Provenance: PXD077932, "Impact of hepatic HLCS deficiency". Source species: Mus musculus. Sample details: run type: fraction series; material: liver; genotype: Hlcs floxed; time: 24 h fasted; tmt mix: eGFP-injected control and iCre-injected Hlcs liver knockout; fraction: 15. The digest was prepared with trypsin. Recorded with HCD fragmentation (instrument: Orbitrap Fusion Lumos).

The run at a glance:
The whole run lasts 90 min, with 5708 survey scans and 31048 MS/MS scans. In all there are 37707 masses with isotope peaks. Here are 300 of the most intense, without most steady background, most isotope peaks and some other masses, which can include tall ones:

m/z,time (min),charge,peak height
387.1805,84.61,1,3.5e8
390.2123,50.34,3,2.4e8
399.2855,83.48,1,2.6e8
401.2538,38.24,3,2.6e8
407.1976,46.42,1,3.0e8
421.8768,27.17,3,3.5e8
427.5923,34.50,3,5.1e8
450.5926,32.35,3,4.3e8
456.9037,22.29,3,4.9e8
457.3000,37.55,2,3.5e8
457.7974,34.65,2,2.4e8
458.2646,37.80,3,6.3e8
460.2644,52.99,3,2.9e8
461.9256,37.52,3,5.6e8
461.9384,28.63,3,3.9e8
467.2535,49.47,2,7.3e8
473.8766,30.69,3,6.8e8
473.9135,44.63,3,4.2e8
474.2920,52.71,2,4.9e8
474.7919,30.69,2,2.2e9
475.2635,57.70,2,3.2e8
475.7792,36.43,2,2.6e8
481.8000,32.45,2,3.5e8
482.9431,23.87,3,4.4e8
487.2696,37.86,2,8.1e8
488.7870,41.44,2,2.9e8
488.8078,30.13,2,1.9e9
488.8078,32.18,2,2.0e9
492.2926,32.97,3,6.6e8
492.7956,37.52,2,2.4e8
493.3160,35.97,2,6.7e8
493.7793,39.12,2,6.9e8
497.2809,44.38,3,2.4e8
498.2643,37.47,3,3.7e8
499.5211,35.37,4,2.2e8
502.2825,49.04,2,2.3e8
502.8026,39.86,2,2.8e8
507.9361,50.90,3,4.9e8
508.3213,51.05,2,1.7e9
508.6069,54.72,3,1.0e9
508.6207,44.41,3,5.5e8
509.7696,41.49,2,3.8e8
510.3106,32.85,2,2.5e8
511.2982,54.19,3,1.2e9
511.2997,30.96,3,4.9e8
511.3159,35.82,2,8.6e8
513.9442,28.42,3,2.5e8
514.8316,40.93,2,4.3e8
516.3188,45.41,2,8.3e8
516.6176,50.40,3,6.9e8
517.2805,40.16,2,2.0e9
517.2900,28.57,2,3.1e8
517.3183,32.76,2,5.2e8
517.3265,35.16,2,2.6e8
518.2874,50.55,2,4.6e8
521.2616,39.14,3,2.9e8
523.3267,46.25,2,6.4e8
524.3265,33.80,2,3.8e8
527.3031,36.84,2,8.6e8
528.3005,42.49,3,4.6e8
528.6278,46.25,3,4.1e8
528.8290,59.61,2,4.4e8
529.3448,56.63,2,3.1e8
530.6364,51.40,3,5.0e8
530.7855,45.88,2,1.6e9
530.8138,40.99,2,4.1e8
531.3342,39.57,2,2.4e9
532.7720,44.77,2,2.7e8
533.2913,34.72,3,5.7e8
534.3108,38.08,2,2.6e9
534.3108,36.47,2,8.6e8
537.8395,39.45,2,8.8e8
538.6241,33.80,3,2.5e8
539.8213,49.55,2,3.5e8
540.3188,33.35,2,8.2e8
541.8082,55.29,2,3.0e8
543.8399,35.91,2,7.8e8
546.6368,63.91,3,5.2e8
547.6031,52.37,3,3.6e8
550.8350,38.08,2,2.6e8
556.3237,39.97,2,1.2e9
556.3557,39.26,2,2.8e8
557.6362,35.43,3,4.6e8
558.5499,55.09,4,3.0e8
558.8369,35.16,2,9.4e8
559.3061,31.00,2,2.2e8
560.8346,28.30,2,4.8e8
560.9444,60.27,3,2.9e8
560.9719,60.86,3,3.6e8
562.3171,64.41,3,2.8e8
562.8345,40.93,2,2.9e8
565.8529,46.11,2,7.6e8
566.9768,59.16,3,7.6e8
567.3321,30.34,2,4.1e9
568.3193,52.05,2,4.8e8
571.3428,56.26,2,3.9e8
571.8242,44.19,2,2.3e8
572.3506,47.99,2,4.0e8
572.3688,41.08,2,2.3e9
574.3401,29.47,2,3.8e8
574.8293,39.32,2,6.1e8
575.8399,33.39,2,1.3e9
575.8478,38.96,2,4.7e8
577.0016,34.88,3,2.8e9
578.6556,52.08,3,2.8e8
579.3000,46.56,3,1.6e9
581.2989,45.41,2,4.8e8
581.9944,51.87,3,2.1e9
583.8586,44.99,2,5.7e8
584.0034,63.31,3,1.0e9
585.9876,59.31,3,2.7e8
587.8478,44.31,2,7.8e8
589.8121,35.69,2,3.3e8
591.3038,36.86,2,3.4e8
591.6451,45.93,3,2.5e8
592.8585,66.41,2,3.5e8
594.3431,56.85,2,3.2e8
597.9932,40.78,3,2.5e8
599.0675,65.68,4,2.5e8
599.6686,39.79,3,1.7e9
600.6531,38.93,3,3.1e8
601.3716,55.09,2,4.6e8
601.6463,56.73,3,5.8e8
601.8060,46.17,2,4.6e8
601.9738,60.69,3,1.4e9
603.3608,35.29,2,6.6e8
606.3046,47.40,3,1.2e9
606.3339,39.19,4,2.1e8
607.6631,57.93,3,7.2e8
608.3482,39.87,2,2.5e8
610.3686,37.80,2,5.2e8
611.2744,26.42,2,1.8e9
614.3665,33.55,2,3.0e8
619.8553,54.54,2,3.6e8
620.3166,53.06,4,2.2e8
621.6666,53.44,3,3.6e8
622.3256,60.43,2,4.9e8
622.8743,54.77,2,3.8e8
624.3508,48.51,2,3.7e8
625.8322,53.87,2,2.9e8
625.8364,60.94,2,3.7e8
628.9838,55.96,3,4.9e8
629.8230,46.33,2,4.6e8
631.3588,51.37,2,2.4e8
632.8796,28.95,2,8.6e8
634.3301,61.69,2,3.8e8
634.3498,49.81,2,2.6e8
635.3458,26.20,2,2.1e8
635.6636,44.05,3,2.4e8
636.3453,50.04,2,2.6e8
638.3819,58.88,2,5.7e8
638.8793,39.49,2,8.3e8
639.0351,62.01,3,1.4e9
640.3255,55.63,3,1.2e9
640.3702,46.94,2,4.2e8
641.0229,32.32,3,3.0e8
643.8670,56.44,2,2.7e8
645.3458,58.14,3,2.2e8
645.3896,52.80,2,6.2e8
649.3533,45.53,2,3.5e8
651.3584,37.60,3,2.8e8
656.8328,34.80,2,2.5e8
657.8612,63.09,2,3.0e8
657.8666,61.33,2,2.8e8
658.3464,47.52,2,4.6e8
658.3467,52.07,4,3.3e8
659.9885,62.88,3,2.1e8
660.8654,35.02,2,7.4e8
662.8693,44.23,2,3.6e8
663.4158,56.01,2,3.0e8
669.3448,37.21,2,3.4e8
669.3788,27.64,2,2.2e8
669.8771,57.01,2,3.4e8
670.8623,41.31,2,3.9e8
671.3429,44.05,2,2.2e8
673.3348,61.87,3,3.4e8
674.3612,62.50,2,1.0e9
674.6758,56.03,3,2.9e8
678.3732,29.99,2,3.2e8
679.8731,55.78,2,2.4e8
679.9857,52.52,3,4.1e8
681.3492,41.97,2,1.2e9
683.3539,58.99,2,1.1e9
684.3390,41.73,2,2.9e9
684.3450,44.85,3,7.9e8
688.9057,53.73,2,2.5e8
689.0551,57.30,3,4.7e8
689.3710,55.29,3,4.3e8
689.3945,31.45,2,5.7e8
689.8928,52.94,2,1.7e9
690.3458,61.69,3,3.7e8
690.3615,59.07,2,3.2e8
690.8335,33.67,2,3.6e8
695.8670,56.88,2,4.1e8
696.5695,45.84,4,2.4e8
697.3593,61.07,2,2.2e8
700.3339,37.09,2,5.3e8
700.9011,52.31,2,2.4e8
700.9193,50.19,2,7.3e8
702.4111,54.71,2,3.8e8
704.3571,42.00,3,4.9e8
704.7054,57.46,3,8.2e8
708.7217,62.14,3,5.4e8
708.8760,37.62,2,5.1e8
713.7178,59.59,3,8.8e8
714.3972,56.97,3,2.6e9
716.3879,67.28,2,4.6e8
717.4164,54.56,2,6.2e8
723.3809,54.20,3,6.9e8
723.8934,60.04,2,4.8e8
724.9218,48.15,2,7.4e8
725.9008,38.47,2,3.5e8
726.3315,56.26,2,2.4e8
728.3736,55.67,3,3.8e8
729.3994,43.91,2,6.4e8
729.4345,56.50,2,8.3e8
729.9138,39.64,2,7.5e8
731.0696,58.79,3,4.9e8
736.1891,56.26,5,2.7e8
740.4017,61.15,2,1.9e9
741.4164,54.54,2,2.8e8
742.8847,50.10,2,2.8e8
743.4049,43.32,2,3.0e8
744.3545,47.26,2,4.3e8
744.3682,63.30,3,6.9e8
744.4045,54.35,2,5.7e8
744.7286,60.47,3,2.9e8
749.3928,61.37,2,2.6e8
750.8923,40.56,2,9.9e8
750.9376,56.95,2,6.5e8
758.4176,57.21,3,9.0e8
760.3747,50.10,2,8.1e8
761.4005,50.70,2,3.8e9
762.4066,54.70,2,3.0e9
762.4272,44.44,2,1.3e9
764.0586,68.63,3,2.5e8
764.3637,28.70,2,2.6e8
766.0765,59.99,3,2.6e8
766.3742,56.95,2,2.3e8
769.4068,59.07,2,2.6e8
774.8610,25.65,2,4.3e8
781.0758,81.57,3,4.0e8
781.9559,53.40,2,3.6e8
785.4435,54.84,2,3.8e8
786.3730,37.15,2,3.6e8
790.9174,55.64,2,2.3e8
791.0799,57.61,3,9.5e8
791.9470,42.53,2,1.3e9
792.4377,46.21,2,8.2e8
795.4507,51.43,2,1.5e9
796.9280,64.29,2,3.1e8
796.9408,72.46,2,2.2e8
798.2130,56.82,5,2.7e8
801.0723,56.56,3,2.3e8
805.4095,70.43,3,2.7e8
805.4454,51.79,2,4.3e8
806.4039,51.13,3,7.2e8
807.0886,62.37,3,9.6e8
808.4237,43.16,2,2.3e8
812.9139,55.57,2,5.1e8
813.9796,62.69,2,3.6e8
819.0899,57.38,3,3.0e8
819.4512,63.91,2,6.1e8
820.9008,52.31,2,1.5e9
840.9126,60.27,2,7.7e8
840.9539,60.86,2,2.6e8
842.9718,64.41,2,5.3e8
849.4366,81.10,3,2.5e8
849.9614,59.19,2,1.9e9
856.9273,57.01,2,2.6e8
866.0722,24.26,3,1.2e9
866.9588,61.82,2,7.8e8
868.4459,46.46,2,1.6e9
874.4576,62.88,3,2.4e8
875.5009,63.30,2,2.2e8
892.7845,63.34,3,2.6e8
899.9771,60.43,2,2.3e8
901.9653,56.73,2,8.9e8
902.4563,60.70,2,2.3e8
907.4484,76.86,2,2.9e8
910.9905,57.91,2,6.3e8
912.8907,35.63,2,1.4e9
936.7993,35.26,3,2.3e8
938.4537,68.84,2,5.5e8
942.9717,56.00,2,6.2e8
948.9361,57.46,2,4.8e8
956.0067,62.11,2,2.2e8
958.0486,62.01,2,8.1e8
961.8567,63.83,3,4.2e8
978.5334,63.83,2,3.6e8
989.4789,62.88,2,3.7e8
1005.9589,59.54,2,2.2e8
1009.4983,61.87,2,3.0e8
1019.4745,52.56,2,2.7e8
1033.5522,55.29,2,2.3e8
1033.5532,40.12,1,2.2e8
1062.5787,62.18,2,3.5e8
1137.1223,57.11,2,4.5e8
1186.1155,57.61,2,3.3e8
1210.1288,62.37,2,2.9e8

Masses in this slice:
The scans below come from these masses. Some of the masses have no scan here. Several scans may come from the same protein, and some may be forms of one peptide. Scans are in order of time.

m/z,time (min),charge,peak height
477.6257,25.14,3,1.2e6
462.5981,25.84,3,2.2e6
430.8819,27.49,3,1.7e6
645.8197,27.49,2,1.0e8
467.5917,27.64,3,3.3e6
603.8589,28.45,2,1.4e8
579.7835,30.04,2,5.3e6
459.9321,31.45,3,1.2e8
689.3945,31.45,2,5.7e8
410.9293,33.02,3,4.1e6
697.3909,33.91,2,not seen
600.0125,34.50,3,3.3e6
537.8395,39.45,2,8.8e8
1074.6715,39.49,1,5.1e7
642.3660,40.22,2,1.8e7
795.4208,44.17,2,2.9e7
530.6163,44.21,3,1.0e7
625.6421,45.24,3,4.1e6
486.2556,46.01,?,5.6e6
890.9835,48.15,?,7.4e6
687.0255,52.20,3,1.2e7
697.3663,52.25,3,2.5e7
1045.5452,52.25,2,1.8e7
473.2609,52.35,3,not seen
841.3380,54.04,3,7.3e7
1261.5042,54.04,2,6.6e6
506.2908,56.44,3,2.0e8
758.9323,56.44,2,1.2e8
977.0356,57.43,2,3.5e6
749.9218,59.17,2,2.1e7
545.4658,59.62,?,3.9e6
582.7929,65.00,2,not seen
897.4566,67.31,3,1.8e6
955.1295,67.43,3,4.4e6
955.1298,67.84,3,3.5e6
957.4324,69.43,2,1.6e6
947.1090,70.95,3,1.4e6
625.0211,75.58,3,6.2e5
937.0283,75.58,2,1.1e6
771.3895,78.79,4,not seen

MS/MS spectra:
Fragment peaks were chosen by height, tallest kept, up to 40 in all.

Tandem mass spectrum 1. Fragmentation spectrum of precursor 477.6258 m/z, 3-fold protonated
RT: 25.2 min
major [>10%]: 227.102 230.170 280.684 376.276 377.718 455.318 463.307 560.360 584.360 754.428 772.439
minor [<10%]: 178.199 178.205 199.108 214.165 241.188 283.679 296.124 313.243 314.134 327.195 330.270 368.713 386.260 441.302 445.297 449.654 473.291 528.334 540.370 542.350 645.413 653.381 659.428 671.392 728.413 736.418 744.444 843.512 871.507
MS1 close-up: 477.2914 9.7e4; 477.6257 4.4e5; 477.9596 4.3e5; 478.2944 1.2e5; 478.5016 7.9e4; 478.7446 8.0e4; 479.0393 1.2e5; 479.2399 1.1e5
ID: K[TMT6plex]PESTVPSK[TMT6plex] 0.98
Fragment matches: 199.108 int. PE-CO, 227.102 int. PE, 230.170 whole tag, 280.684 y3(2+), 283.679 b3-H2O(2+), 296.124 int. PES-H2O, 314.134 int. PES, 327.195 b4-H2O(2+), 330.270 a1, 376.276 y1, 377.718 b5-H2O(2+), 445.297 y2-H2O, 455.318 b2, 463.307 y2, 542.350 y3-H2O, 560.360 y3, 584.360 b3, 653.381 b4-H2O, 659.428 y4, 671.392 b4, 744.444 a5, 754.428 b5-H2O, 772.439 b5, 843.512 a6, 871.507 b6

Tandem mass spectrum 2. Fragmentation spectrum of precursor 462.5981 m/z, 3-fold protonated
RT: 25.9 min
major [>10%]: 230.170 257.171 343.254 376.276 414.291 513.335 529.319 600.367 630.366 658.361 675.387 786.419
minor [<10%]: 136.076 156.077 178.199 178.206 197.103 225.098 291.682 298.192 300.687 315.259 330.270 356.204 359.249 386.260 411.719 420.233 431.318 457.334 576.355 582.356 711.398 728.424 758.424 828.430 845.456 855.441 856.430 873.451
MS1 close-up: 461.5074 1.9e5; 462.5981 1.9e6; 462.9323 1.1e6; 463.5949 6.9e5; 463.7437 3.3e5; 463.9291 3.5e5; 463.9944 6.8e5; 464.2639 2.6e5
ID: [TMT6plex]-LADEQSHK[TMT6plex] 0.99
Fragment matches: 197.103 int. SH-CO, 225.098 int. SH, 230.170 whole tag, 257.171 y2(2+), 291.682 y3-H2O(2+), 300.687 y3(2+), 315.259 a1, 343.254 b1, 356.204 y4-NH3(2+), 359.249 y1-NH3, 376.276 y1, 414.291 b2, 420.233 y5-H2O(2+), 513.335 y2, 529.319 b3, 582.356 y3-H2O, 600.367 y3, 630.366 a4, 658.361 b4, 711.398 y4-NH3, 728.424 y4, 758.424 a5, 786.419 b5, 845.456 a6, 855.441 b6-H2O, 856.430 b6-NH3, 873.451 b6

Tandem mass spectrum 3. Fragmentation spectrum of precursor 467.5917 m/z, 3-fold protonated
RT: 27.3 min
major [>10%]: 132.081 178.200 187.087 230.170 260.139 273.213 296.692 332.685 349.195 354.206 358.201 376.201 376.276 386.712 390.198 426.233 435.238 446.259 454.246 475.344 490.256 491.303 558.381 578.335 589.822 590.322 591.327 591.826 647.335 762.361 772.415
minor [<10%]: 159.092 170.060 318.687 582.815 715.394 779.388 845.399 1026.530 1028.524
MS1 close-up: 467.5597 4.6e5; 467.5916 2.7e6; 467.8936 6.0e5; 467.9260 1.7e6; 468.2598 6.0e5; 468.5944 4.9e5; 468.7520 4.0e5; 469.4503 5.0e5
ID: [TMT6plex]-YRDDM[Oxidation]VK[TMT6plex] 0.99
Fragment matches: 230.170 whole tag, 332.685 b3(2+), 376.276 y1, 390.198 b4(2+), 446.259 precursor-CH4SO(3+), 475.344 y2, 558.381 y3-CH4SO, 647.335 b3-NH3, 762.361 b4-NH3, 779.388 b4

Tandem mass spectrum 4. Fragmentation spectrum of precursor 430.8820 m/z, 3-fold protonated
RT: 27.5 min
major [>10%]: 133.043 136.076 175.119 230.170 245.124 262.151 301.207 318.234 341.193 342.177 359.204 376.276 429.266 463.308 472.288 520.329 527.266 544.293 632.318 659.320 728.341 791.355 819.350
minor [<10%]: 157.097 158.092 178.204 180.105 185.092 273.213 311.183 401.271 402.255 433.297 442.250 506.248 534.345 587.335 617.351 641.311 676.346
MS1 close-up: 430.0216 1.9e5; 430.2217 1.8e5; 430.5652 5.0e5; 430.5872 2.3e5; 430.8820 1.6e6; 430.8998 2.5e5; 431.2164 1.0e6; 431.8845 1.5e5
ID: [TMT6plex]-AQDDC[Carbamidomethyl]LPSR 0.99
Fragment matches: 133.043 imm. C(cam), 157.097 int. PS-CO, 158.092 y1-NH3, 175.119 y1, 180.105 y3(2+), 185.092 int. PS, 230.170 whole tag, 245.124 y2-NH3, 262.151 y2, 273.213 a1, 301.207 b1, 341.193 y3-H2O, 342.177 y3-NH3, 359.204 y3, 401.271 a2, 429.266 b2, 472.288 y4, 527.266 b3-NH3, 544.293 b3, 632.318 y5, 641.311 b4-H2O, 659.320 b4, 791.355 a5, 819.350 b5

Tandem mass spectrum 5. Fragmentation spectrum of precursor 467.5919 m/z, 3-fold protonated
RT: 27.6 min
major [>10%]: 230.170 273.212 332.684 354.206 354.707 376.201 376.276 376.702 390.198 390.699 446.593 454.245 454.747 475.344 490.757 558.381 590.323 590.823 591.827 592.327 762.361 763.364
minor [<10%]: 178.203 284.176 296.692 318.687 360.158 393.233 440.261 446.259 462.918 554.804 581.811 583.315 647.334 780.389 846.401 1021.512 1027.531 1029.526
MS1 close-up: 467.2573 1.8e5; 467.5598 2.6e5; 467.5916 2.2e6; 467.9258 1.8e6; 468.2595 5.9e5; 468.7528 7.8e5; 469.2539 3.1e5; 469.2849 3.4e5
The same precursor as scan 3 and at about the same time. Recurring here: scan 3's b3(2+), b4(2+), y1 and y2.
ID: [TMT6plex]-YRDDM[Oxidation]VK[TMT6plex] 0.99
Fragment matches: 230.170 whole tag, 332.684 b3(2+), 376.276 y1, 390.198 b4(2+), 393.233 b1, 446.259 precursor-CH4SO(3+), 475.344 y2, 558.381 y3-CH4SO, 647.334 b3-NH3, 762.361 b4-NH3

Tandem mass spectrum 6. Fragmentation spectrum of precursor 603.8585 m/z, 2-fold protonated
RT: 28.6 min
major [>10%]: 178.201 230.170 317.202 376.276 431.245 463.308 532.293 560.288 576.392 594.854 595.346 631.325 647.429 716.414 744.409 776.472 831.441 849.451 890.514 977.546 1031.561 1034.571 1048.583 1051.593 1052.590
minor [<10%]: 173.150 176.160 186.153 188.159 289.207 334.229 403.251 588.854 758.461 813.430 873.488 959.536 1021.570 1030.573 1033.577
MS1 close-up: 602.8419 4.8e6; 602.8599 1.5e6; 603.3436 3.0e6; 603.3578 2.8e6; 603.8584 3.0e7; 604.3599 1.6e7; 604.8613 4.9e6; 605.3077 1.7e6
ID: [TMT6plex]-SNEAISK[TMT6plex] 0.99
Fragment matches: 230.170 whole tag, 289.207 a1, 317.202 b1, 376.276 y1, 403.251 a2, 431.245 b2, 463.308 y2, 532.293 a3, 560.288 b3, 576.392 y3, 594.854 precursor-H2O(2+), 595.346 precursor-NH3(2+), 631.325 b4, 647.429 y4, 716.414 a5, 744.409 b5, 758.461 y5-H2O, 776.472 y5, 813.430 b6-H2O, 831.441 b6, 873.488 y6-NH3, 890.514 y6

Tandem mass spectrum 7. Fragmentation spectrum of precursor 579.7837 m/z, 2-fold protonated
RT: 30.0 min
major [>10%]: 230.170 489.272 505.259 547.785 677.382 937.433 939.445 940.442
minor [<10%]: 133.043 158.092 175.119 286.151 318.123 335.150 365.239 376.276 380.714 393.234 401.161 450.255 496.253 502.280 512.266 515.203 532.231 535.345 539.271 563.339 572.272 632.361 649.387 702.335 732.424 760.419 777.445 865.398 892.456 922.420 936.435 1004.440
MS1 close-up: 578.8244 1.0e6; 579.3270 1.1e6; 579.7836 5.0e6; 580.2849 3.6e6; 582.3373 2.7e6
ID: [TMT6plex]-YGLNM[Oxidation]C[Carbamidomethyl]R 0.99
Fragment matches: 133.043 imm. C(cam), 158.092 y1-NH3, 175.119 y1, 230.170 whole tag, 318.123 y2-NH3, 335.150 y2, 365.239 a1, 393.234 b1, 450.255 b2, 532.231 y4-CH4SO, 535.345 a3, 547.785 precursor-CH4SO(2+), 563.339 b3, 649.387 a4, 677.382 b4, 702.335 y6-CH4SO, 760.419 b5-CH4SO

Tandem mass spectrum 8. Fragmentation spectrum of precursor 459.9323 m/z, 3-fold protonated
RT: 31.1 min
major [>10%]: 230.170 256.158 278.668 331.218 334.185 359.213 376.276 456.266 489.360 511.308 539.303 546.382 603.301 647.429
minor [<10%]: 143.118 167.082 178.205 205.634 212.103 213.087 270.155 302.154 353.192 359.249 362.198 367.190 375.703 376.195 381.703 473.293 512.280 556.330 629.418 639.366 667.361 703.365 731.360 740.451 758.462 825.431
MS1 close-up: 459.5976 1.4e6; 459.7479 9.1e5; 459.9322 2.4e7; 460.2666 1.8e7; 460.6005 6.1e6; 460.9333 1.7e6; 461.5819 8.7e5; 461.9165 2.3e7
ID: [TMT6plex]-EPM[Oxidation]QTGIK[TMT6plex] 0.95
Fragment matches: 230.170 whole tag, 331.218 a1, 359.213 b1, 359.249 y1-NH3, 376.276 y1, 456.266 b2, 489.360 y2, 539.303 b3-CH4SO, 546.382 y3, 603.301 b3, 629.418 y4-H2O, 647.429 y4, 667.361 b4-CH4SO, 703.365 a4, 731.360 b4, 758.462 y5-NH3, 825.431 b6-CH4SO

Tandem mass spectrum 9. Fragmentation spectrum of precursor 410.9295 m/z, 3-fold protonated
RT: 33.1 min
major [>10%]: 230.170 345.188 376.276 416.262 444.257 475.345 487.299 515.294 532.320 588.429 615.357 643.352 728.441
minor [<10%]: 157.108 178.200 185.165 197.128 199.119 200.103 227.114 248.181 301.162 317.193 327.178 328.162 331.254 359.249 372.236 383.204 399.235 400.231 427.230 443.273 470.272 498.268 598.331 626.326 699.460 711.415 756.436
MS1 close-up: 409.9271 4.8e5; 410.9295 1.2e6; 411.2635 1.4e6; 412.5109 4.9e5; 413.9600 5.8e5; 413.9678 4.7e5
ID: RSTVAQLVK[TMT6plex] 0.99
Fragment matches: 200.103 int. AQ, 227.114 b2-NH3, 230.170 whole tag, 317.193 a3, 327.178 b3-H2O, 328.162 b3-NH3, 345.188 b3, 359.249 y1-NH3, 376.276 y1, 416.262 a4, 427.230 b4-NH3, 444.257 b4, 475.345 y2, 487.299 a5, 498.268 b5-NH3, 515.294 b5, 588.429 y3, 615.357 a6, 626.326 b6-NH3, 643.352 b6, 699.460 y4-NH3, 728.441 a7, 756.436 b7

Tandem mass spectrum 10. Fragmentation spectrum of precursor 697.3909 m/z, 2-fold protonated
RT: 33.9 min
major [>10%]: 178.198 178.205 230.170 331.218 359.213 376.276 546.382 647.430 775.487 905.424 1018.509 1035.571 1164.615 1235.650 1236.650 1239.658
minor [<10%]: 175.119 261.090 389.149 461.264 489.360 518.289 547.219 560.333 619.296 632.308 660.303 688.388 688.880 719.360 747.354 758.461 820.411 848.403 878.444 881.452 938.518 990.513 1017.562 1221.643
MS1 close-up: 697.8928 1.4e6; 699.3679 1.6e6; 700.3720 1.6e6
Compared with scan 8, this peptide measures about 15.99 Da heavier. The peaks in common include that scan's b1, y1, y2, y3 and y4. Moved by the same mass: scan 8's b3 to 619.296, b4 to 747.354.
ID: [TMT6plex]-EPM[Dioxidation]QTGIK[TMT6plex] 0.80; or [TMT6plex]-EPM[Dioxidation]QTGLK[TMT6plex] 0.10
Fragment matches, taking the likeliest candidate: 230.170 whole tag, 261.090 int. PM[Dioxidation], 331.218 a1, 359.213 b1, 376.276 y1, 389.149 int. PM[Dioxidation]Q, 489.360 y2, 518.289 y7(2+), 546.382 y3, 547.219 int. PM[Dioxidation]QTG, 619.296 b3, 647.430 y4, 660.303 int. PM[Dioxidation]QTGI, 688.388 precursor-H2O(2+), 688.880 precursor-NH3(2+), 719.360 a4, 747.354 b4, 758.461 y5-NH3, 775.487 y5, 820.411 a5, 848.403 b5, 905.424 b6, 938.518 y6, 990.513 a7, 1017.562 y7-H2O, 1018.509 b7, 1035.571 y7

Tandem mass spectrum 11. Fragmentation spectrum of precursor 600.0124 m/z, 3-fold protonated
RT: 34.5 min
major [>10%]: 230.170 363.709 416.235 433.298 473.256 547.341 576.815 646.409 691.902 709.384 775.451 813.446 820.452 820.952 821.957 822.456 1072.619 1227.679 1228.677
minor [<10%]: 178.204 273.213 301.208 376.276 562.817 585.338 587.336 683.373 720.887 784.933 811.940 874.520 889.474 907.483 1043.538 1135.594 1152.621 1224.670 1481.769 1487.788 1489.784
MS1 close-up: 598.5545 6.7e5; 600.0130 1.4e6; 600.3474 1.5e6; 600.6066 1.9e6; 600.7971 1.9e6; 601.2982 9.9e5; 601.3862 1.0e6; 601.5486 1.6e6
ID: [TMT6plex]-ADGPRPTVEVNGK[TMT6plex] 0.99
Fragment matches: 230.170 whole tag, 273.213 a1, 301.208 b1, 363.709 b5(2+), 376.276 y1, 416.235 b2, 433.298 y2, 473.256 b3, 547.341 y3, 576.815 b9(2+), 646.409 y4, 683.373 b11(2+), 691.902 y11(2+), 709.384 b5-NH3, 775.451 y5, 874.520 y6, 907.483 b7-NH3, 1072.619 y8, 1135.594 b9-NH3, 1152.621 b9

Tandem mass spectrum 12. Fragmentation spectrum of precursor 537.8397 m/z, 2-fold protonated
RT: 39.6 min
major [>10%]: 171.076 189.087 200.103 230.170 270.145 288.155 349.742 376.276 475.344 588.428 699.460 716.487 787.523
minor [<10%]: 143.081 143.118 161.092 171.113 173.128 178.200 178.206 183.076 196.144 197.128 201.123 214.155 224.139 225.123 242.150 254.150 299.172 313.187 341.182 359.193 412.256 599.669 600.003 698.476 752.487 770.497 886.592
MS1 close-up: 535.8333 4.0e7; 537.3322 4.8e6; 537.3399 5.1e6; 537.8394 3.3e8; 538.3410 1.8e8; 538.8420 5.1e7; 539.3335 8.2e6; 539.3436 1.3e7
Compared with scan 9, this peptide measures about 156.10 Da lighter. Shared peaks include that scan's y1, y2 and y3. Shifted by that mass: that scan's b3 to 189.087 (b2 here), b4 to 288.155 (b3 here), b5 to 359.193 (b4 here).
ID: STVAQLVK[TMT6plex] 0.99
Fragment matches: 143.118 int. VA-CO, 161.092 a2, 171.076 b2-H2O, 171.113 int. VA, 173.128 int. TV-CO, 189.087 b2, 200.103 int. AQ, 201.123 int. TV, 214.155 int. QL-CO, 230.170 whole tag, 242.150 int. QL, 270.145 b3-H2O, 288.155 b3, 299.172 int. VAQ, 313.187 int. AQL, 341.182 b4-H2O, 359.193 b4, 376.276 y1, 412.256 int. VAQL, 475.344 y2, 588.428 y3, 698.476 y4-H2O, 699.460 y4-NH3, 716.487 y4, 770.497 y5-NH3, 787.523 y5, 886.592 y6

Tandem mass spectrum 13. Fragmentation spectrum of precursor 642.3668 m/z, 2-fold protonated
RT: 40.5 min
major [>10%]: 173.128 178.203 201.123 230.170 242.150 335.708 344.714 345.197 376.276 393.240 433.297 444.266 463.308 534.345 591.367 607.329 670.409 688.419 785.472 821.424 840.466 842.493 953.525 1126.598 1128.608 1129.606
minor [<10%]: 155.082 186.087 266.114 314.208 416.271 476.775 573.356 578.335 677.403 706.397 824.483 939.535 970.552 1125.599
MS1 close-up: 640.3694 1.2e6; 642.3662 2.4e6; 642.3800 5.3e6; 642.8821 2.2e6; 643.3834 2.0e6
ID: [TMT6plex]-DVYVDSK[TMT6plex] 0.99
Fragment matches: 230.170 whole tag, 345.197 b1, 376.276 y1, 416.271 a2, 444.266 b2, 463.308 y2, 578.335 y3, 607.329 b3, 677.403 y4, 706.397 b4, 821.424 b5, 840.466 y5, 939.535 y6

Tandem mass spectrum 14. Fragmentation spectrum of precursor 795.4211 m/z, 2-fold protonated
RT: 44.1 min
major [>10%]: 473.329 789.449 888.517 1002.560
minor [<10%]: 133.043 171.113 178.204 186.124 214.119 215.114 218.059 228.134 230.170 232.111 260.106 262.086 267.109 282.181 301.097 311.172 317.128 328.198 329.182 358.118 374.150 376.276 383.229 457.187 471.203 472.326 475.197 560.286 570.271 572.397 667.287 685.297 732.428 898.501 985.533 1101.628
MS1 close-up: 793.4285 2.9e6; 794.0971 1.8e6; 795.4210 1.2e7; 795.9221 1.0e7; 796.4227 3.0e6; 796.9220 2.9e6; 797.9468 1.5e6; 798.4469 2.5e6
ID: LGGTC[Carbamidomethyl]VNVGC[Carbamidomethyl]VPK[TMT6plex] 0.99
Fragment matches: 133.043 imm. C(cam), 171.113 b2, 186.124 int. VN-CO, 214.119 int. VN, 218.059 int. GC[Carbamidomethyl], 228.134 b3, 230.170 whole tag, 232.111 int. C[Carbamidomethyl]V-CO, 260.106 int. C[Carbamidomethyl]V, 262.086 int. TC[Carbamidomethyl], 311.172 b4-H2O, 317.128 int. VGC[Carbamidomethyl], 329.182 b4, 374.150 int. C[Carbamidomethyl]VN, 376.276 y1, 471.203 b5-H2O, 473.329 y2, 475.197 int. TC[Carbamidomethyl]VN, 570.271 b6-H2O, 572.397 y3, 685.297 b7-NH3, 732.428 y4, 789.449 y5, 888.517 y6, 985.533 y7-NH3, 1002.560 y7, 1101.628 y8

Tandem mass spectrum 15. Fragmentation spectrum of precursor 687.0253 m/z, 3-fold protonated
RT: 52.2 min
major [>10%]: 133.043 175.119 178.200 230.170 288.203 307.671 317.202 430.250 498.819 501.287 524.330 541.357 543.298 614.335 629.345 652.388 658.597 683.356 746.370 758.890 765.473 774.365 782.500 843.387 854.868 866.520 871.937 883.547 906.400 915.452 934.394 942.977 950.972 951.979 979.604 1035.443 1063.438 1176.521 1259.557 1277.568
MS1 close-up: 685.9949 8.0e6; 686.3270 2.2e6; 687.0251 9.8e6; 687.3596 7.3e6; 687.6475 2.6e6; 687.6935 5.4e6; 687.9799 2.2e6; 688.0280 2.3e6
ID: [TMT6plex]-SPEAC[Carbamidomethyl]C[Carbamidomethyl]ELTLQPLRR 0.99
Fragment matches: 133.043 imm. C(cam), 175.119 y1, 230.170 whole tag, 317.202 b1, 498.819 y8(2+), 524.330 y4-NH3, 541.357 y4, 543.298 b3, 614.335 b4, 652.388 y5-NH3, 746.370 a5, 758.890 y12(2+), 765.473 y6-NH3, 774.365 b5, 782.500 y6, 866.520 y7-NH3, 871.937 y14(2+), 883.547 y7, 906.400 a6, 934.394 b6, 942.977 b14(2+), 979.604 y8-NH3, 1035.443 a7, 1063.438 b7, 1176.521 b8, 1259.557 b9-H2O, 1277.568 b9

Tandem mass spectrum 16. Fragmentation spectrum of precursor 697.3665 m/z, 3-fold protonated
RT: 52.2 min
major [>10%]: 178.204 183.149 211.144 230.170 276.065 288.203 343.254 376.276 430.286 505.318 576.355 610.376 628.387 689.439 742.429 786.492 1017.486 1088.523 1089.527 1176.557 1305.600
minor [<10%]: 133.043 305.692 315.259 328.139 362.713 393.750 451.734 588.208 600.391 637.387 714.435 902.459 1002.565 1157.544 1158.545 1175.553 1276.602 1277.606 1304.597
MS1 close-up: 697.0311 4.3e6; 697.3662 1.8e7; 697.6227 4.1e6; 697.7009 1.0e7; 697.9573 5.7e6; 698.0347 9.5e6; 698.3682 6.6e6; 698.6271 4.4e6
ID: [TMT6plex]-LSPTNC[Carbamidomethyl]DASEPLAEK[TMT6plex] 0.99
Fragment matches: 133.043 imm. C(cam), 183.149 int. PL-CO, 211.144 int. PL, 230.170 whole tag, 276.065 int. C[Carbamidomethyl]D, 315.259 a1, 343.254 b1, 376.276 y1, 393.750 y5(2+), 430.286 b2, 505.318 y2, 576.355 y3, 588.208 int. PTNC[Carbamidomethyl]D, 600.391 a4, 610.376 b4-H2O, 628.387 b4, 689.439 y4, 714.435 a5, 742.429 b5, 786.492 y5, 902.459 b6, 1002.565 y7, 1017.486 b7, 1088.523 b8, 1089.527 b8 isotope, 1157.544 b9-H2O, 1158.545 b9-H2O isotope, 1175.553 b9, 1176.557 b9 isotope, 1276.602 a10, 1277.606 a10 isotope, 1304.597 b10

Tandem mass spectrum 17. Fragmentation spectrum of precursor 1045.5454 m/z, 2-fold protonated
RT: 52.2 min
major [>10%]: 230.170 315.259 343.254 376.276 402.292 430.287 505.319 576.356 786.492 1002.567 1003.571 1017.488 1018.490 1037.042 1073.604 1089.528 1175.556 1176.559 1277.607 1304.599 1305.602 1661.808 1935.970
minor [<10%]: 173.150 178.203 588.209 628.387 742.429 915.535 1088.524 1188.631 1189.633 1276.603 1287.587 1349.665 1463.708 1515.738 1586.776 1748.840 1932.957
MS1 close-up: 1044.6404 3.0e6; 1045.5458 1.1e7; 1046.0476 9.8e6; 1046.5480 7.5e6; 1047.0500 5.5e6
Same neutral mass as scan 16, at another charge and at about the same time. Recurring here: that scan's b8, b9, b10, y1, y2, y3, y5 and y7.
ID: [TMT6plex]-LSPTNC[Carbamidomethyl]DASEPLAEK[TMT6plex] 0.99
Fragment matches: 230.170 whole tag, 315.259 a1, 343.254 b1, 376.276 y1, 402.292 a2, 430.287 b2, 505.319 y2, 576.356 y3, 588.209 int. PTNC[Carbamidomethyl]D, 628.387 b4, 742.429 b5, 786.492 y5, 915.535 y6, 1002.567 y7, 1003.571 y7 isotope, 1017.488 b7, 1018.490 b7 isotope, 1037.042 precursor-NH3(2+), 1073.604 y8, 1088.524 b8, 1089.528 b8 isotope, 1175.556 b9, 1176.559 b9 isotope, 1188.631 y9, 1189.633 y9 isotope, 1276.603 a10, 1304.599 b10, 1305.602 b10 isotope

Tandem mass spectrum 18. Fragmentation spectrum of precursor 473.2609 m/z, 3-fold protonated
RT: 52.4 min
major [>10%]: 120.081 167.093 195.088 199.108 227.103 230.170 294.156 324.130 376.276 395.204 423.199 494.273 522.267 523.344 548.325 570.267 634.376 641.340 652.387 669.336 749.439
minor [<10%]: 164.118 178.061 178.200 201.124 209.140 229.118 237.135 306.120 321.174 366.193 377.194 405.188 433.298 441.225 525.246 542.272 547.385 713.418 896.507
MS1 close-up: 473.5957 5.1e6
ID: VEGHVFPEFK[TMT6plex] 0.99
Fragment matches: 120.081 imm. F, 167.093 int. GH-CO, 195.088 int. GH, 199.108 int. PE-CO, 201.124 a2, 209.140 int. HV-CO, 227.103 int. PE, 229.118 b2, 230.170 whole tag, 237.135 int. HV, 294.156 int. GHV, 306.120 int. EGH-H2O, 324.130 int. EGH, 376.276 y1, 395.204 a4, 405.188 b4-H2O, 423.199 b4, 441.225 int. GHVF, 494.273 a5, 522.267 b5, 523.344 y2, 634.376 y3-H2O, 641.340 a6, 652.387 y3, 669.336 b6, 749.439 y4, 896.507 y5

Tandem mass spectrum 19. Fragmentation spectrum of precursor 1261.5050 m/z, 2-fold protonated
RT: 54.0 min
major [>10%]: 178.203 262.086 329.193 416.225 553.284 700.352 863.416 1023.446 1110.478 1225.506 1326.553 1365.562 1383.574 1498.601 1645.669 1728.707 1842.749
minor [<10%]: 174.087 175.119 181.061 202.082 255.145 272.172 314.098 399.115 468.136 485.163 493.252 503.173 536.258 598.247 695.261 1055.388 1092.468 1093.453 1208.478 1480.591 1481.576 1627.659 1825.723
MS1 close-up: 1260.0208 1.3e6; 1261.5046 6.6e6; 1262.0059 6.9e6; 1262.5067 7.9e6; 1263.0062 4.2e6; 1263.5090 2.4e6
ID: NSEDGLNM[Oxidation]FDGTDSC[Carbamidomethyl]YFHSGPR 0.99
Fragment matches: 174.087 a2, 175.119 y1, 202.082 b2, 255.145 y2-NH3, 262.086 int. NM[Oxidation], 272.172 y2, 314.098 b3-NH3, 329.193 y3, 416.225 y4, 485.163 b5-H2O, 503.173 b5, 536.258 y5-NH3, 553.284 y5, 598.247 b6-H2O, 700.352 y6, 863.416 y7, 1023.446 y8, 1092.468 y9-H2O, 1093.453 y9-NH3, 1110.478 y9, 1208.478 y10-NH3, 1225.506 y10, 1326.553 y11, 1365.562 y12-H2O, 1383.574 y12, 1480.591 y13-H2O, 1498.601 y13, 1627.659 y14-H2O, 1645.669 y14, 1728.707 y15-CH4SO, 1842.749 y16-CH4SO

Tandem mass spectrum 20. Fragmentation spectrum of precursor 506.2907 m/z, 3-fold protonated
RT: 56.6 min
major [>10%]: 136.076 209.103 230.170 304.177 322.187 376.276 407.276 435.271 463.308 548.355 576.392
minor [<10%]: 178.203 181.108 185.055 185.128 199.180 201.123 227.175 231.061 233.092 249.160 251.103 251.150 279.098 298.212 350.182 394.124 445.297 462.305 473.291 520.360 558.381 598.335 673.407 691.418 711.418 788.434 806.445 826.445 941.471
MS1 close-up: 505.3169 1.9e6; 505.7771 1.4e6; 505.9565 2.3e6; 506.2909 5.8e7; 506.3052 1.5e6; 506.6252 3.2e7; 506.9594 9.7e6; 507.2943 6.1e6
ID: HALIIYDDLSK[TMT6plex] 0.99
Fragment matches: 136.076 imm. Y, 181.108 a2, 185.128 int. AL, 199.180 int. LI-CO, 201.123 int. LS, 209.103 b2, 227.175 int. LI, 230.170 whole tag, 231.061 int. DD, 251.103 int. YD-CO, 279.098 int. YD, 298.212 int. ALI, 304.177 b3-H2O, 322.187 b3, 376.276 y1, 394.124 int. YDD, 407.276 a4, 435.271 b4, 445.297 y2-H2O, 463.308 y2, 520.360 a5, 548.355 b5, 558.381 y3-H2O, 576.392 y3, 673.407 y4-H2O, 691.418 y4, 711.418 b6, 788.434 y5-H2O, 806.445 y5, 826.445 b7, 941.471 b8

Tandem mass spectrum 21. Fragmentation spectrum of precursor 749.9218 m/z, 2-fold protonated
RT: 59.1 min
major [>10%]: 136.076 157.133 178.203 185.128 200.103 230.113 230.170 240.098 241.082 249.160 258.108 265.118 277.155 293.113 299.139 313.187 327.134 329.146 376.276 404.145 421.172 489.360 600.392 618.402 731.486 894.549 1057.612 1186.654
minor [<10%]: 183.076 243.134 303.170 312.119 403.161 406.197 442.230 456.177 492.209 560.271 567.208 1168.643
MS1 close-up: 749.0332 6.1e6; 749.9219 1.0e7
ID: IAQEYYLELK[TMT6plex] 0.99
Fragment matches: 136.076 imm. Y, 157.133 a2, 185.128 b2, 200.103 int. AQ, 230.113 int. QE-CO, 230.170 whole tag, 240.098 int. QE-H2O, 243.134 int. LE, 249.160 int. YL-CO, 258.108 int. QE, 265.118 int. EY-CO, 277.155 int. YL, 293.113 int. EY, 299.139 int. YY-CO, 313.187 b3, 327.134 int. YY, 329.146 int. AQE, 376.276 y1, 403.161 int. QEY-H2O, 406.197 int. YLE, 421.172 int. QEY, 442.230 b4, 456.177 int. EYY, 489.360 y2, 492.209 int. AQEY, 600.392 y3-H2O, 618.402 y3, 731.486 y4, 894.549 y5, 1057.612 y6, 1168.643 y7-H2O, 1186.654 y7

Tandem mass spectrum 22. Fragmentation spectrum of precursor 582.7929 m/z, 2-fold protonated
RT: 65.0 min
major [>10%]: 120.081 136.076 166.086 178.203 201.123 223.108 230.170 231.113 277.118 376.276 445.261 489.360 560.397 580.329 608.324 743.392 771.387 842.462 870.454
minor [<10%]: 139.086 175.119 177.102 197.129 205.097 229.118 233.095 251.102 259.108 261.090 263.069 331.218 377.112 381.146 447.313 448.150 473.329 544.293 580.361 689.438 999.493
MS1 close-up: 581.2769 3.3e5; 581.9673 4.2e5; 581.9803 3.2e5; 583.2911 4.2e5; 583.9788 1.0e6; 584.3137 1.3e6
ID: [TMT6plex]-TNYYVEF 0.98
Fragment matches: 120.081 imm. F, 136.076 imm. Y, 166.086 y1, 201.123 int. VE-CO, 229.118 int. VE, 230.170 whole tag, 277.118 y2-H2O, 331.218 b1, 445.261 b2, 580.329 a3, 608.324 b3, 743.392 a4, 771.387 b4, 842.462 a5, 870.454 b5, 999.493 b6

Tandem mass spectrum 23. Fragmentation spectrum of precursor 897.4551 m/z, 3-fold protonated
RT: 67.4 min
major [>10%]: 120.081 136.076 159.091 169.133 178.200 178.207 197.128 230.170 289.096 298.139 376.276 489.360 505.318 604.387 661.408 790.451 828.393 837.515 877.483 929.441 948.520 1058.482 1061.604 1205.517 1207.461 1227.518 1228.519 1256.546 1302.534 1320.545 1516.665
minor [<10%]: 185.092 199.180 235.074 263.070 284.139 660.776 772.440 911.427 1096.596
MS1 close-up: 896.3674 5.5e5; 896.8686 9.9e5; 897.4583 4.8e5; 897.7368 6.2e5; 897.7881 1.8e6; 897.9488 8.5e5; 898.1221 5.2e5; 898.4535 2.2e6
ID: IPFYGSYTEM[Oxidation]DPVIIASEGVEK[TMT6plex] 0.98
Fragment matches: 120.081 imm. F, 136.076 imm. Y, 169.133 int. PV-CO, 197.128 int. PV, 230.170 whole tag, 235.074 int. M[Oxidation]D-CO, 263.070 int. M[Oxidation]D, 376.276 y1, 505.318 y2, 604.387 y3, 661.408 y4, 772.440 y5-H2O, 790.451 y5, 828.393 b7, 877.483 y6, 911.427 b8-H2O, 929.441 b8, 948.520 y7, 1058.482 b9, 1061.604 y8, 1205.517 b10, 1256.546 b11-CH4SO, 1302.534 b11-H2O, 1320.545 b11, 1516.665 b13

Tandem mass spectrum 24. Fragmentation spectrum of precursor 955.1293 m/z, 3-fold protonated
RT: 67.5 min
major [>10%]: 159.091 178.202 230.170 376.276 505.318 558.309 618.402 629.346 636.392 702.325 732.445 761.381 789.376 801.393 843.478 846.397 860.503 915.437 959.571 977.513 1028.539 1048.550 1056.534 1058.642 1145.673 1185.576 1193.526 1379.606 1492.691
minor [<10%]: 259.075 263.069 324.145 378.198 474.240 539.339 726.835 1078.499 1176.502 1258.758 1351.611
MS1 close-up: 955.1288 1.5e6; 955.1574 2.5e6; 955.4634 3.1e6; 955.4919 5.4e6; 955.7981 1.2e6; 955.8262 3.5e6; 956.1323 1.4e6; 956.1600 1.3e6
ID: [TMT6plex]-EN[Deamidated]NNVNYDWIHWAPEDPYK[TMT6plex] 0.90
Fragment matches: 159.091 imm. W, 230.170 whole tag, 324.145 int. HW, 376.276 y1, 474.240 b2, 539.339 y2, 636.392 y3, 702.325 b4, 801.393 b5, 915.437 b6, 977.513 y6, 1048.550 y7, 1078.499 b7, 1176.502 b8-NH3, 1193.526 b8, 1351.611 a9, 1379.606 b9, 1492.691 b10

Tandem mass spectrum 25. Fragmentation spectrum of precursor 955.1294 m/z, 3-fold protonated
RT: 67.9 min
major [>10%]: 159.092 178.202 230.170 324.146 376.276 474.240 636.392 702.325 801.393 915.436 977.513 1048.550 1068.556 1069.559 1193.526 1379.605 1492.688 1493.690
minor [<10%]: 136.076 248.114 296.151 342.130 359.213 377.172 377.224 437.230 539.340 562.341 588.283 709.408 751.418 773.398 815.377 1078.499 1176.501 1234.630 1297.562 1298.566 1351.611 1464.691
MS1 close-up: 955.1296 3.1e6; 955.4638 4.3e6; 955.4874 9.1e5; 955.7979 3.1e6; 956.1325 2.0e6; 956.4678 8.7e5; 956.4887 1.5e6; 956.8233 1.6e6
Same precursor as scan 24 and at about the same time. Recurring here: scan 24's b8, b9, b10, y1, y2, y3, y6 and y7.
ID: [TMT6plex]-EN[Deamidated]NNVNYDWIHWAPEDPYK[TMT6plex] 0.95
Fragment matches: 136.076 imm. Y, 159.092 imm. W, 230.170 whole tag, 296.151 int. HW-CO, 324.146 int. HW, 342.130 int. PED, 359.213 b1, 376.276 y1, 437.230 int. WIH, 474.240 b2, 539.340 y2, 588.283 b3, 636.392 y3, 702.325 b4, 751.418 y4, 773.398 a5, 801.393 b5, 815.377 b11(2+), 915.436 b6, 977.513 y6, 1048.550 y7, 1078.499 b7, 1176.501 b8-NH3, 1193.526 b8, 1234.630 y8, 1351.611 a9, 1379.605 b9, 1464.691 a10, 1492.688 b10, 1493.690 b10 isotope

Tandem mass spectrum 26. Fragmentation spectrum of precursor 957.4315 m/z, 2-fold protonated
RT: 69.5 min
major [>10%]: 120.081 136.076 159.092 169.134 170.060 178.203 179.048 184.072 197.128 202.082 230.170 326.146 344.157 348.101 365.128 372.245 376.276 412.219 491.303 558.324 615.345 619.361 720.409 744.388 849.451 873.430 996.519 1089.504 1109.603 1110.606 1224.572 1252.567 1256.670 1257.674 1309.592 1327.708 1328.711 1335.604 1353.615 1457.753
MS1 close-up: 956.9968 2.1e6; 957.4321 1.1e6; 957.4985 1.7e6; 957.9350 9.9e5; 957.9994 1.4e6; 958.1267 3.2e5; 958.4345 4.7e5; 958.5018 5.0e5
ID: [TMT6plex]-AAWGEETDYTPVWC[Carbamidomethyl] 0.99
Fragment matches: 136.076 imm. Y, 159.092 imm. W, 179.048 y1, 230.170 whole tag, 365.128 y2, 372.245 b2, 558.324 b3, 615.345 b4, 744.388 b5, 873.430 b6, 1089.504 b8, 1224.572 a9, 1252.567 b9, 1335.604 b10-H2O, 1353.615 b10

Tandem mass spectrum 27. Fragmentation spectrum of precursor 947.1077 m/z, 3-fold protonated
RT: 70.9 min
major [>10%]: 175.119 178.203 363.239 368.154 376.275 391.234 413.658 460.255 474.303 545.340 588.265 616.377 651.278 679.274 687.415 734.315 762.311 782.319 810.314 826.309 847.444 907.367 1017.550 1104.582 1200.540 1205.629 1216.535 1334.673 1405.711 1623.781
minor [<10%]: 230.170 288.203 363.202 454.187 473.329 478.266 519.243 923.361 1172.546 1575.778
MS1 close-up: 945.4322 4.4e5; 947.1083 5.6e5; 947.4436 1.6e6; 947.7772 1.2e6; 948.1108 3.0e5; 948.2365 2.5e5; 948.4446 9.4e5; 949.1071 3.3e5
ID: [TMT6plex]-EC[Carbamidomethyl]C[Carbamidomethyl]M[Oxidation]PPPVSMAETSAVC[Carbamidomethyl]AAASVLR 0.70; or [TMT6plex]-EC[Carbamidomethyl]C[Carbamidomethyl]MPPPVSM[Oxidation]AETSAVC[Carbamidomethyl]AAASVLR 0.25
Fragment matches, taking the likeliest candidate: 175.119 y1, 230.170 whole tag, 288.203 y2, 391.234 int. PPPV, 474.303 y4, 478.266 int. PPPVS, 519.243 b2, 545.340 y5, 616.377 y6, 651.278 a3, 679.274 b3, 687.415 y7, 762.311 b4-CH4SO, 826.309 b4, 847.444 y8, 923.361 b5, 1017.550 y10, 1104.582 y11, 1205.629 y12, 1216.535 b8, 1334.673 y13, 1405.711 y14, 1623.781 y16

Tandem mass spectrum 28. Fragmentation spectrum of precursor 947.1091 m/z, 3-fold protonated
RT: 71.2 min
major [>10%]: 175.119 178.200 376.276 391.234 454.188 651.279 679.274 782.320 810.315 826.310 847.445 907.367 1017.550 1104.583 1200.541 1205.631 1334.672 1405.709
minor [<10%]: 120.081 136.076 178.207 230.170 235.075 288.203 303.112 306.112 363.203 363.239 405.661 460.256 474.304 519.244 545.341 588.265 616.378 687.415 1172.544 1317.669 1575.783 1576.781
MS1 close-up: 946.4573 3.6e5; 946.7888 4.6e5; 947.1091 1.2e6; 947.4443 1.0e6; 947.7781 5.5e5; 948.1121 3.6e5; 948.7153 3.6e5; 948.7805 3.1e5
ID: [TMT6plex]-EC[Carbamidomethyl]C[Carbamidomethyl]MPPPVSM[Oxidation]AETSAVC[Carbamidomethyl]AAASVLR 0.99
Fragment matches: 175.119 y1, 230.170 whole tag, 235.075 int. SM[Oxidation], 288.203 y2, 303.112 int. C[Carbamidomethyl]AA, 306.112 int. SM[Oxidation]A, 391.234 int. PPPV, 474.304 y4, 519.244 b2, 545.341 y5, 616.378 y6, 651.279 a3, 679.274 b3, 687.415 y7, 782.320 a4, 810.315 b4, 847.445 y8, 907.367 b5, 1017.550 y10, 1104.583 y11, 1172.544 a8, 1200.541 b8, 1205.631 y12, 1334.672 y13, 1405.709 y14, 1575.783 y16-CH4SO, 1576.781 y16-CH4SO isotope

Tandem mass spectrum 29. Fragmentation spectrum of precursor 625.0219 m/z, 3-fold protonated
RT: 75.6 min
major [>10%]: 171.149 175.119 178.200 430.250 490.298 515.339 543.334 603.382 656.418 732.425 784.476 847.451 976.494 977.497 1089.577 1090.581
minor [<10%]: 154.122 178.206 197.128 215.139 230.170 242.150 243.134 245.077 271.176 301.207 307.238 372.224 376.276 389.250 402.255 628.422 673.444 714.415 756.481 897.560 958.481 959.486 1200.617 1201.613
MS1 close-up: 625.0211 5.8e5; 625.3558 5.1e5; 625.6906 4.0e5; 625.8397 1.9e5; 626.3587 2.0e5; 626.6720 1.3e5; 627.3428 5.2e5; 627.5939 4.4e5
ID: [TMT6plex]-AELIQLEDEITTLR 0.99
Fragment matches: 175.119 y1, 197.128 int. IT-H2O, 215.139 int. IT, 230.170 whole tag, 242.150 int. IQ, 243.134 int. EL, 245.077 int. ED, 271.176 y2-NH3, 301.207 b1, 372.224 y3-NH3, 389.250 y3, 402.255 a2, 430.250 b2, 490.298 y4, 515.339 a3, 543.334 b3, 603.382 y5, 628.422 a4, 656.418 b4, 714.415 y6-H2O, 732.425 y6, 756.481 a5, 784.476 b5, 847.451 y7, 897.560 b6, 958.481 y8-H2O, 976.494 y8, 977.497 y8 isotope, 1089.577 y9, 1200.617 y10-NH3, 1201.613 y10-NH3 isotope

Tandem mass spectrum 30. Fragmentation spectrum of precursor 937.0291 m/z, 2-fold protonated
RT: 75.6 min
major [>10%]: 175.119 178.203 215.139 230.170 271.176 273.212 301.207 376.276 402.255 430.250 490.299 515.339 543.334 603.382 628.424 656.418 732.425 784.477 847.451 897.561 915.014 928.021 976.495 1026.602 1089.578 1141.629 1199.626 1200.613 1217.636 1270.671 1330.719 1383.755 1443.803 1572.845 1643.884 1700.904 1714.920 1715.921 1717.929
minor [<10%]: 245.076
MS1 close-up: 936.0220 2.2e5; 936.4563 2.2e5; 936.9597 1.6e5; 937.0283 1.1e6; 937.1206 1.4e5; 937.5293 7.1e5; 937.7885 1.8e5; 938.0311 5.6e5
Same neutral mass as scan 29, at another charge and at about the same time. The peaks in common include scan 29's b6, y1, y4, y5, y6, y7, y8 and y9.
ID: [TMT6plex]-AELIQLEDEITTLR 0.99
Fragment matches: 175.119 y1, 215.139 int. IT, 230.170 whole tag, 245.076 int. ED, 271.176 y2-NH3, 273.212 a1, 301.207 b1, 402.255 a2, 430.250 b2, 490.299 y4, 515.339 a3, 543.334 b3, 603.382 y5, 628.424 a4, 656.418 b4, 732.425 y6, 784.477 b5, 847.451 y7, 897.561 b6, 928.021 precursor-H2O(2+), 976.495 y8, 1026.602 b7, 1089.578 y9, 1141.629 b8, 1199.626 y10-H2O, 1200.613 y10-NH3, 1217.636 y10, 1270.671 b9, 1330.719 y11, 1383.755 b10, 1443.803 y12, 1572.845 y13

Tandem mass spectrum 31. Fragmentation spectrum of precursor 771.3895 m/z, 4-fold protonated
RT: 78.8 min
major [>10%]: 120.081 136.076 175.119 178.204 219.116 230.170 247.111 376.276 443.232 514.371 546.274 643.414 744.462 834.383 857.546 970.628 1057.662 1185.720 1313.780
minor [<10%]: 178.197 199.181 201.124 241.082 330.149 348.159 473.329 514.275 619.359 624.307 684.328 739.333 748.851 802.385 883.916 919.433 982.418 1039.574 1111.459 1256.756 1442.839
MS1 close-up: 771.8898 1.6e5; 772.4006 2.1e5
ID: M[Oxidation]VTLYDNEEVGSESAQGAQSLLTELILR 0.99
Fragment matches: 136.076 imm. Y, 175.119 y1, 201.124 int. VT, 219.116 a2, 247.111 b2, 330.149 b3-H2O, 348.159 b3, 443.232 b4-H2O, 514.371 y4, 624.307 b5, 643.414 y5, 739.333 b6, 744.462 y6, 857.546 y7, 970.628 y8, 982.418 b8, 1057.662 y9, 1111.459 b9, 1185.720 y10, 1256.756 y11, 1313.780 y12

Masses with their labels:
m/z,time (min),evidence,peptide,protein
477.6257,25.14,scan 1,K[TMT6plex]PESTVPSK[TMT6plex],Habp4
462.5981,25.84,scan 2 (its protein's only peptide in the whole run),[TMT6plex]-LADEQSHK[TMT6plex],Hgsnat (rests on one peptide)
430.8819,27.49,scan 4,[TMT6plex]-AQDDC[Carbamidomethyl]LPSR,Hrg
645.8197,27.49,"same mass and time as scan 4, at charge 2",[TMT6plex]-AQDDC[Carbamidomethyl]LPSR,Hrg
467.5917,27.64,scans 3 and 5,[TMT6plex]-YRDDM[Oxidation]VK[TMT6plex],Habp4
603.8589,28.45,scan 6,[TMT6plex]-SNEAISK[TMT6plex],Hacl1
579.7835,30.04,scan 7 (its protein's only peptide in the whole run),[TMT6plex]-YGLNM[Oxidation]C[Carbamidomethyl]R,Rps29 (rests on one peptide)
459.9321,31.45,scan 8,[TMT6plex]-EPM[Oxidation]QTGIK[TMT6plex],Atp5f1a
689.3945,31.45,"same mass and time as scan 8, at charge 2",[TMT6plex]-EPM[Oxidation]QTGIK[TMT6plex],Atp5f1a
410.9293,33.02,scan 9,RSTVAQLVK[TMT6plex],Atp5f1a
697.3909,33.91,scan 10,[TMT6plex]-EPM[Dioxidation]QTGIK[TMT6plex] (I or L uncertain),Atp5f1a
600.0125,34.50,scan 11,[TMT6plex]-ADGPRPTVEVNGK[TMT6plex],Gsr
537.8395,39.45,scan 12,STVAQLVK[TMT6plex],Atp5f1a
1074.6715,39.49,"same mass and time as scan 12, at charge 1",STVAQLVK[TMT6plex],Atp5f1a
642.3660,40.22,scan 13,[TMT6plex]-DVYVDSK[TMT6plex],Ndufaf4
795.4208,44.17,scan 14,LGGTC[Carbamidomethyl]VNVGC[Carbamidomethyl]VPK[TMT6plex],Gsr
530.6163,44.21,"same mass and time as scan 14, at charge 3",LGGTC[Carbamidomethyl]VNVGC[Carbamidomethyl]VPK[TMT6plex],Gsr
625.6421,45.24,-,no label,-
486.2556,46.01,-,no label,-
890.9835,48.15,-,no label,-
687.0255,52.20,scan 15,[TMT6plex]-SPEAC[Carbamidomethyl]C[Carbamidomethyl]ELTLQPLRR,Urod
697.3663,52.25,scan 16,[TMT6plex]-LSPTNC[Carbamidomethyl]DASEPLAEK[TMT6plex],Hrg
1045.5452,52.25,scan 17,[TMT6plex]-LSPTNC[Carbamidomethyl]DASEPLAEK[TMT6plex],Hrg
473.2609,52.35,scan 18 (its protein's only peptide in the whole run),VEGHVFPEFK[TMT6plex],Hgs (rests on one peptide)
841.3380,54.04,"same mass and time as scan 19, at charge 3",NSEDGLNM[Oxidation]FDGTDSC[Carbamidomethyl]YFHSGPR,Gbe1
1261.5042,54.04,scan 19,NSEDGLNM[Oxidation]FDGTDSC[Carbamidomethyl]YFHSGPR,Gbe1
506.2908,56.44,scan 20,HALIIYDDLSK[TMT6plex],Atp5f1a
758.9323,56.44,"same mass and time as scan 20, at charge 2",HALIIYDDLSK[TMT6plex],Atp5f1a
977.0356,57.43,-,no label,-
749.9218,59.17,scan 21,IAQEYYLELK[TMT6plex],Ndufaf4
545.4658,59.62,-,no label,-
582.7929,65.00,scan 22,[TMT6plex]-TNYYVEF,Hrg
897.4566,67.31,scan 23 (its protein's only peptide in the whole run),IPFYGSYTEM[Oxidation]DPVIIASEGVEK[TMT6plex],Srp54 (rests on one peptide)
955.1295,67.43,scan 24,[TMT6plex]-EN[Deamidated]NNVNYDWIHWAPEDPYK[TMT6plex],Gbe1
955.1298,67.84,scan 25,[TMT6plex]-EN[Deamidated]NNVNYDWIHWAPEDPYK[TMT6plex],Gbe1
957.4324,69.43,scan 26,[TMT6plex]-AAWGEETDYTPVWC[Carbamidomethyl],Urod
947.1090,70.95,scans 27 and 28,[TMT6plex]-EC[Carbamidomethyl]C[Carbamidomethyl]MPPPVSM[Oxidation]AETSAVC[Carbamidomethyl]AAASVLR,Hacl1
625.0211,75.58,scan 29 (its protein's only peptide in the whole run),[TMT6plex]-AELIQLEDEITTLR,Tpd52l1 (rests on one peptide)
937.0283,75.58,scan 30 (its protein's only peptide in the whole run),[TMT6plex]-AELIQLEDEITTLR,Tpd52l1 (rests on one peptide)
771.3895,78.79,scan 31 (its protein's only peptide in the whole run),M[Oxidation]VTLYDNEEVGSESAQGAQSLLTELILR,Dnpep (rests on one peptide)

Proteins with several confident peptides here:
- Scans 1, 3 and 5: 2 peptides of Intracellular hyaluronan-binding protein 4 (Habp4, Q9JKS5). These scans cover residues 311-319 and 328-334 of its 411 residues.
- Scans 4, 16, 17 and 22: 3 peptides of Histidine-rich glycoprotein (Hrg, Q9ESB3). These scans cover residues 19-33, 85-93 and 190-196 of its 525 residues.
- Scans 6, 27 and 28: 2 peptides of 2-hydroxyacyl-CoA lyase 1 (Hacl1, Q9QXE0). These scans cover residues 191-214 and 362-368 of its 581 residues.
- Scans 8, 9, 10, 12 and 20: 4 peptides of ATP synthase F(1) complex subunit alpha, mitochondrial (Atp5f1a, Q03265). These scans cover residues 187-194, 253-261 and 306-316 of its 553 residues.
- Scans 11 and 14: 2 peptides of Glutathione reductase, mitochondrial (Gsr, P47791). These scans cover residues 76-88 and 155-167 of its 500 residues.
- Scans 13 and 21: 2 peptides of NADH dehydrogenase [ubiquinone] 1 alpha subcomplex assembly factor 4 (Ndufaf4, Q9D1H6). These scans cover residues 67-73 and 136-145 of its 173 residues.
- Scans 15 and 26: 2 peptides of Uroporphyrinogen decarboxylase (Urod, P70697). These scans cover residues 22-35 and 61-75 of its 367 residues.
- Scans 19, 24 and 25: 2 peptides of 1,4-alpha-glucan-branching enzyme (Gbe1, Q9D6Y9). These scans cover residues 167-185 and 295-316 of its 702 residues.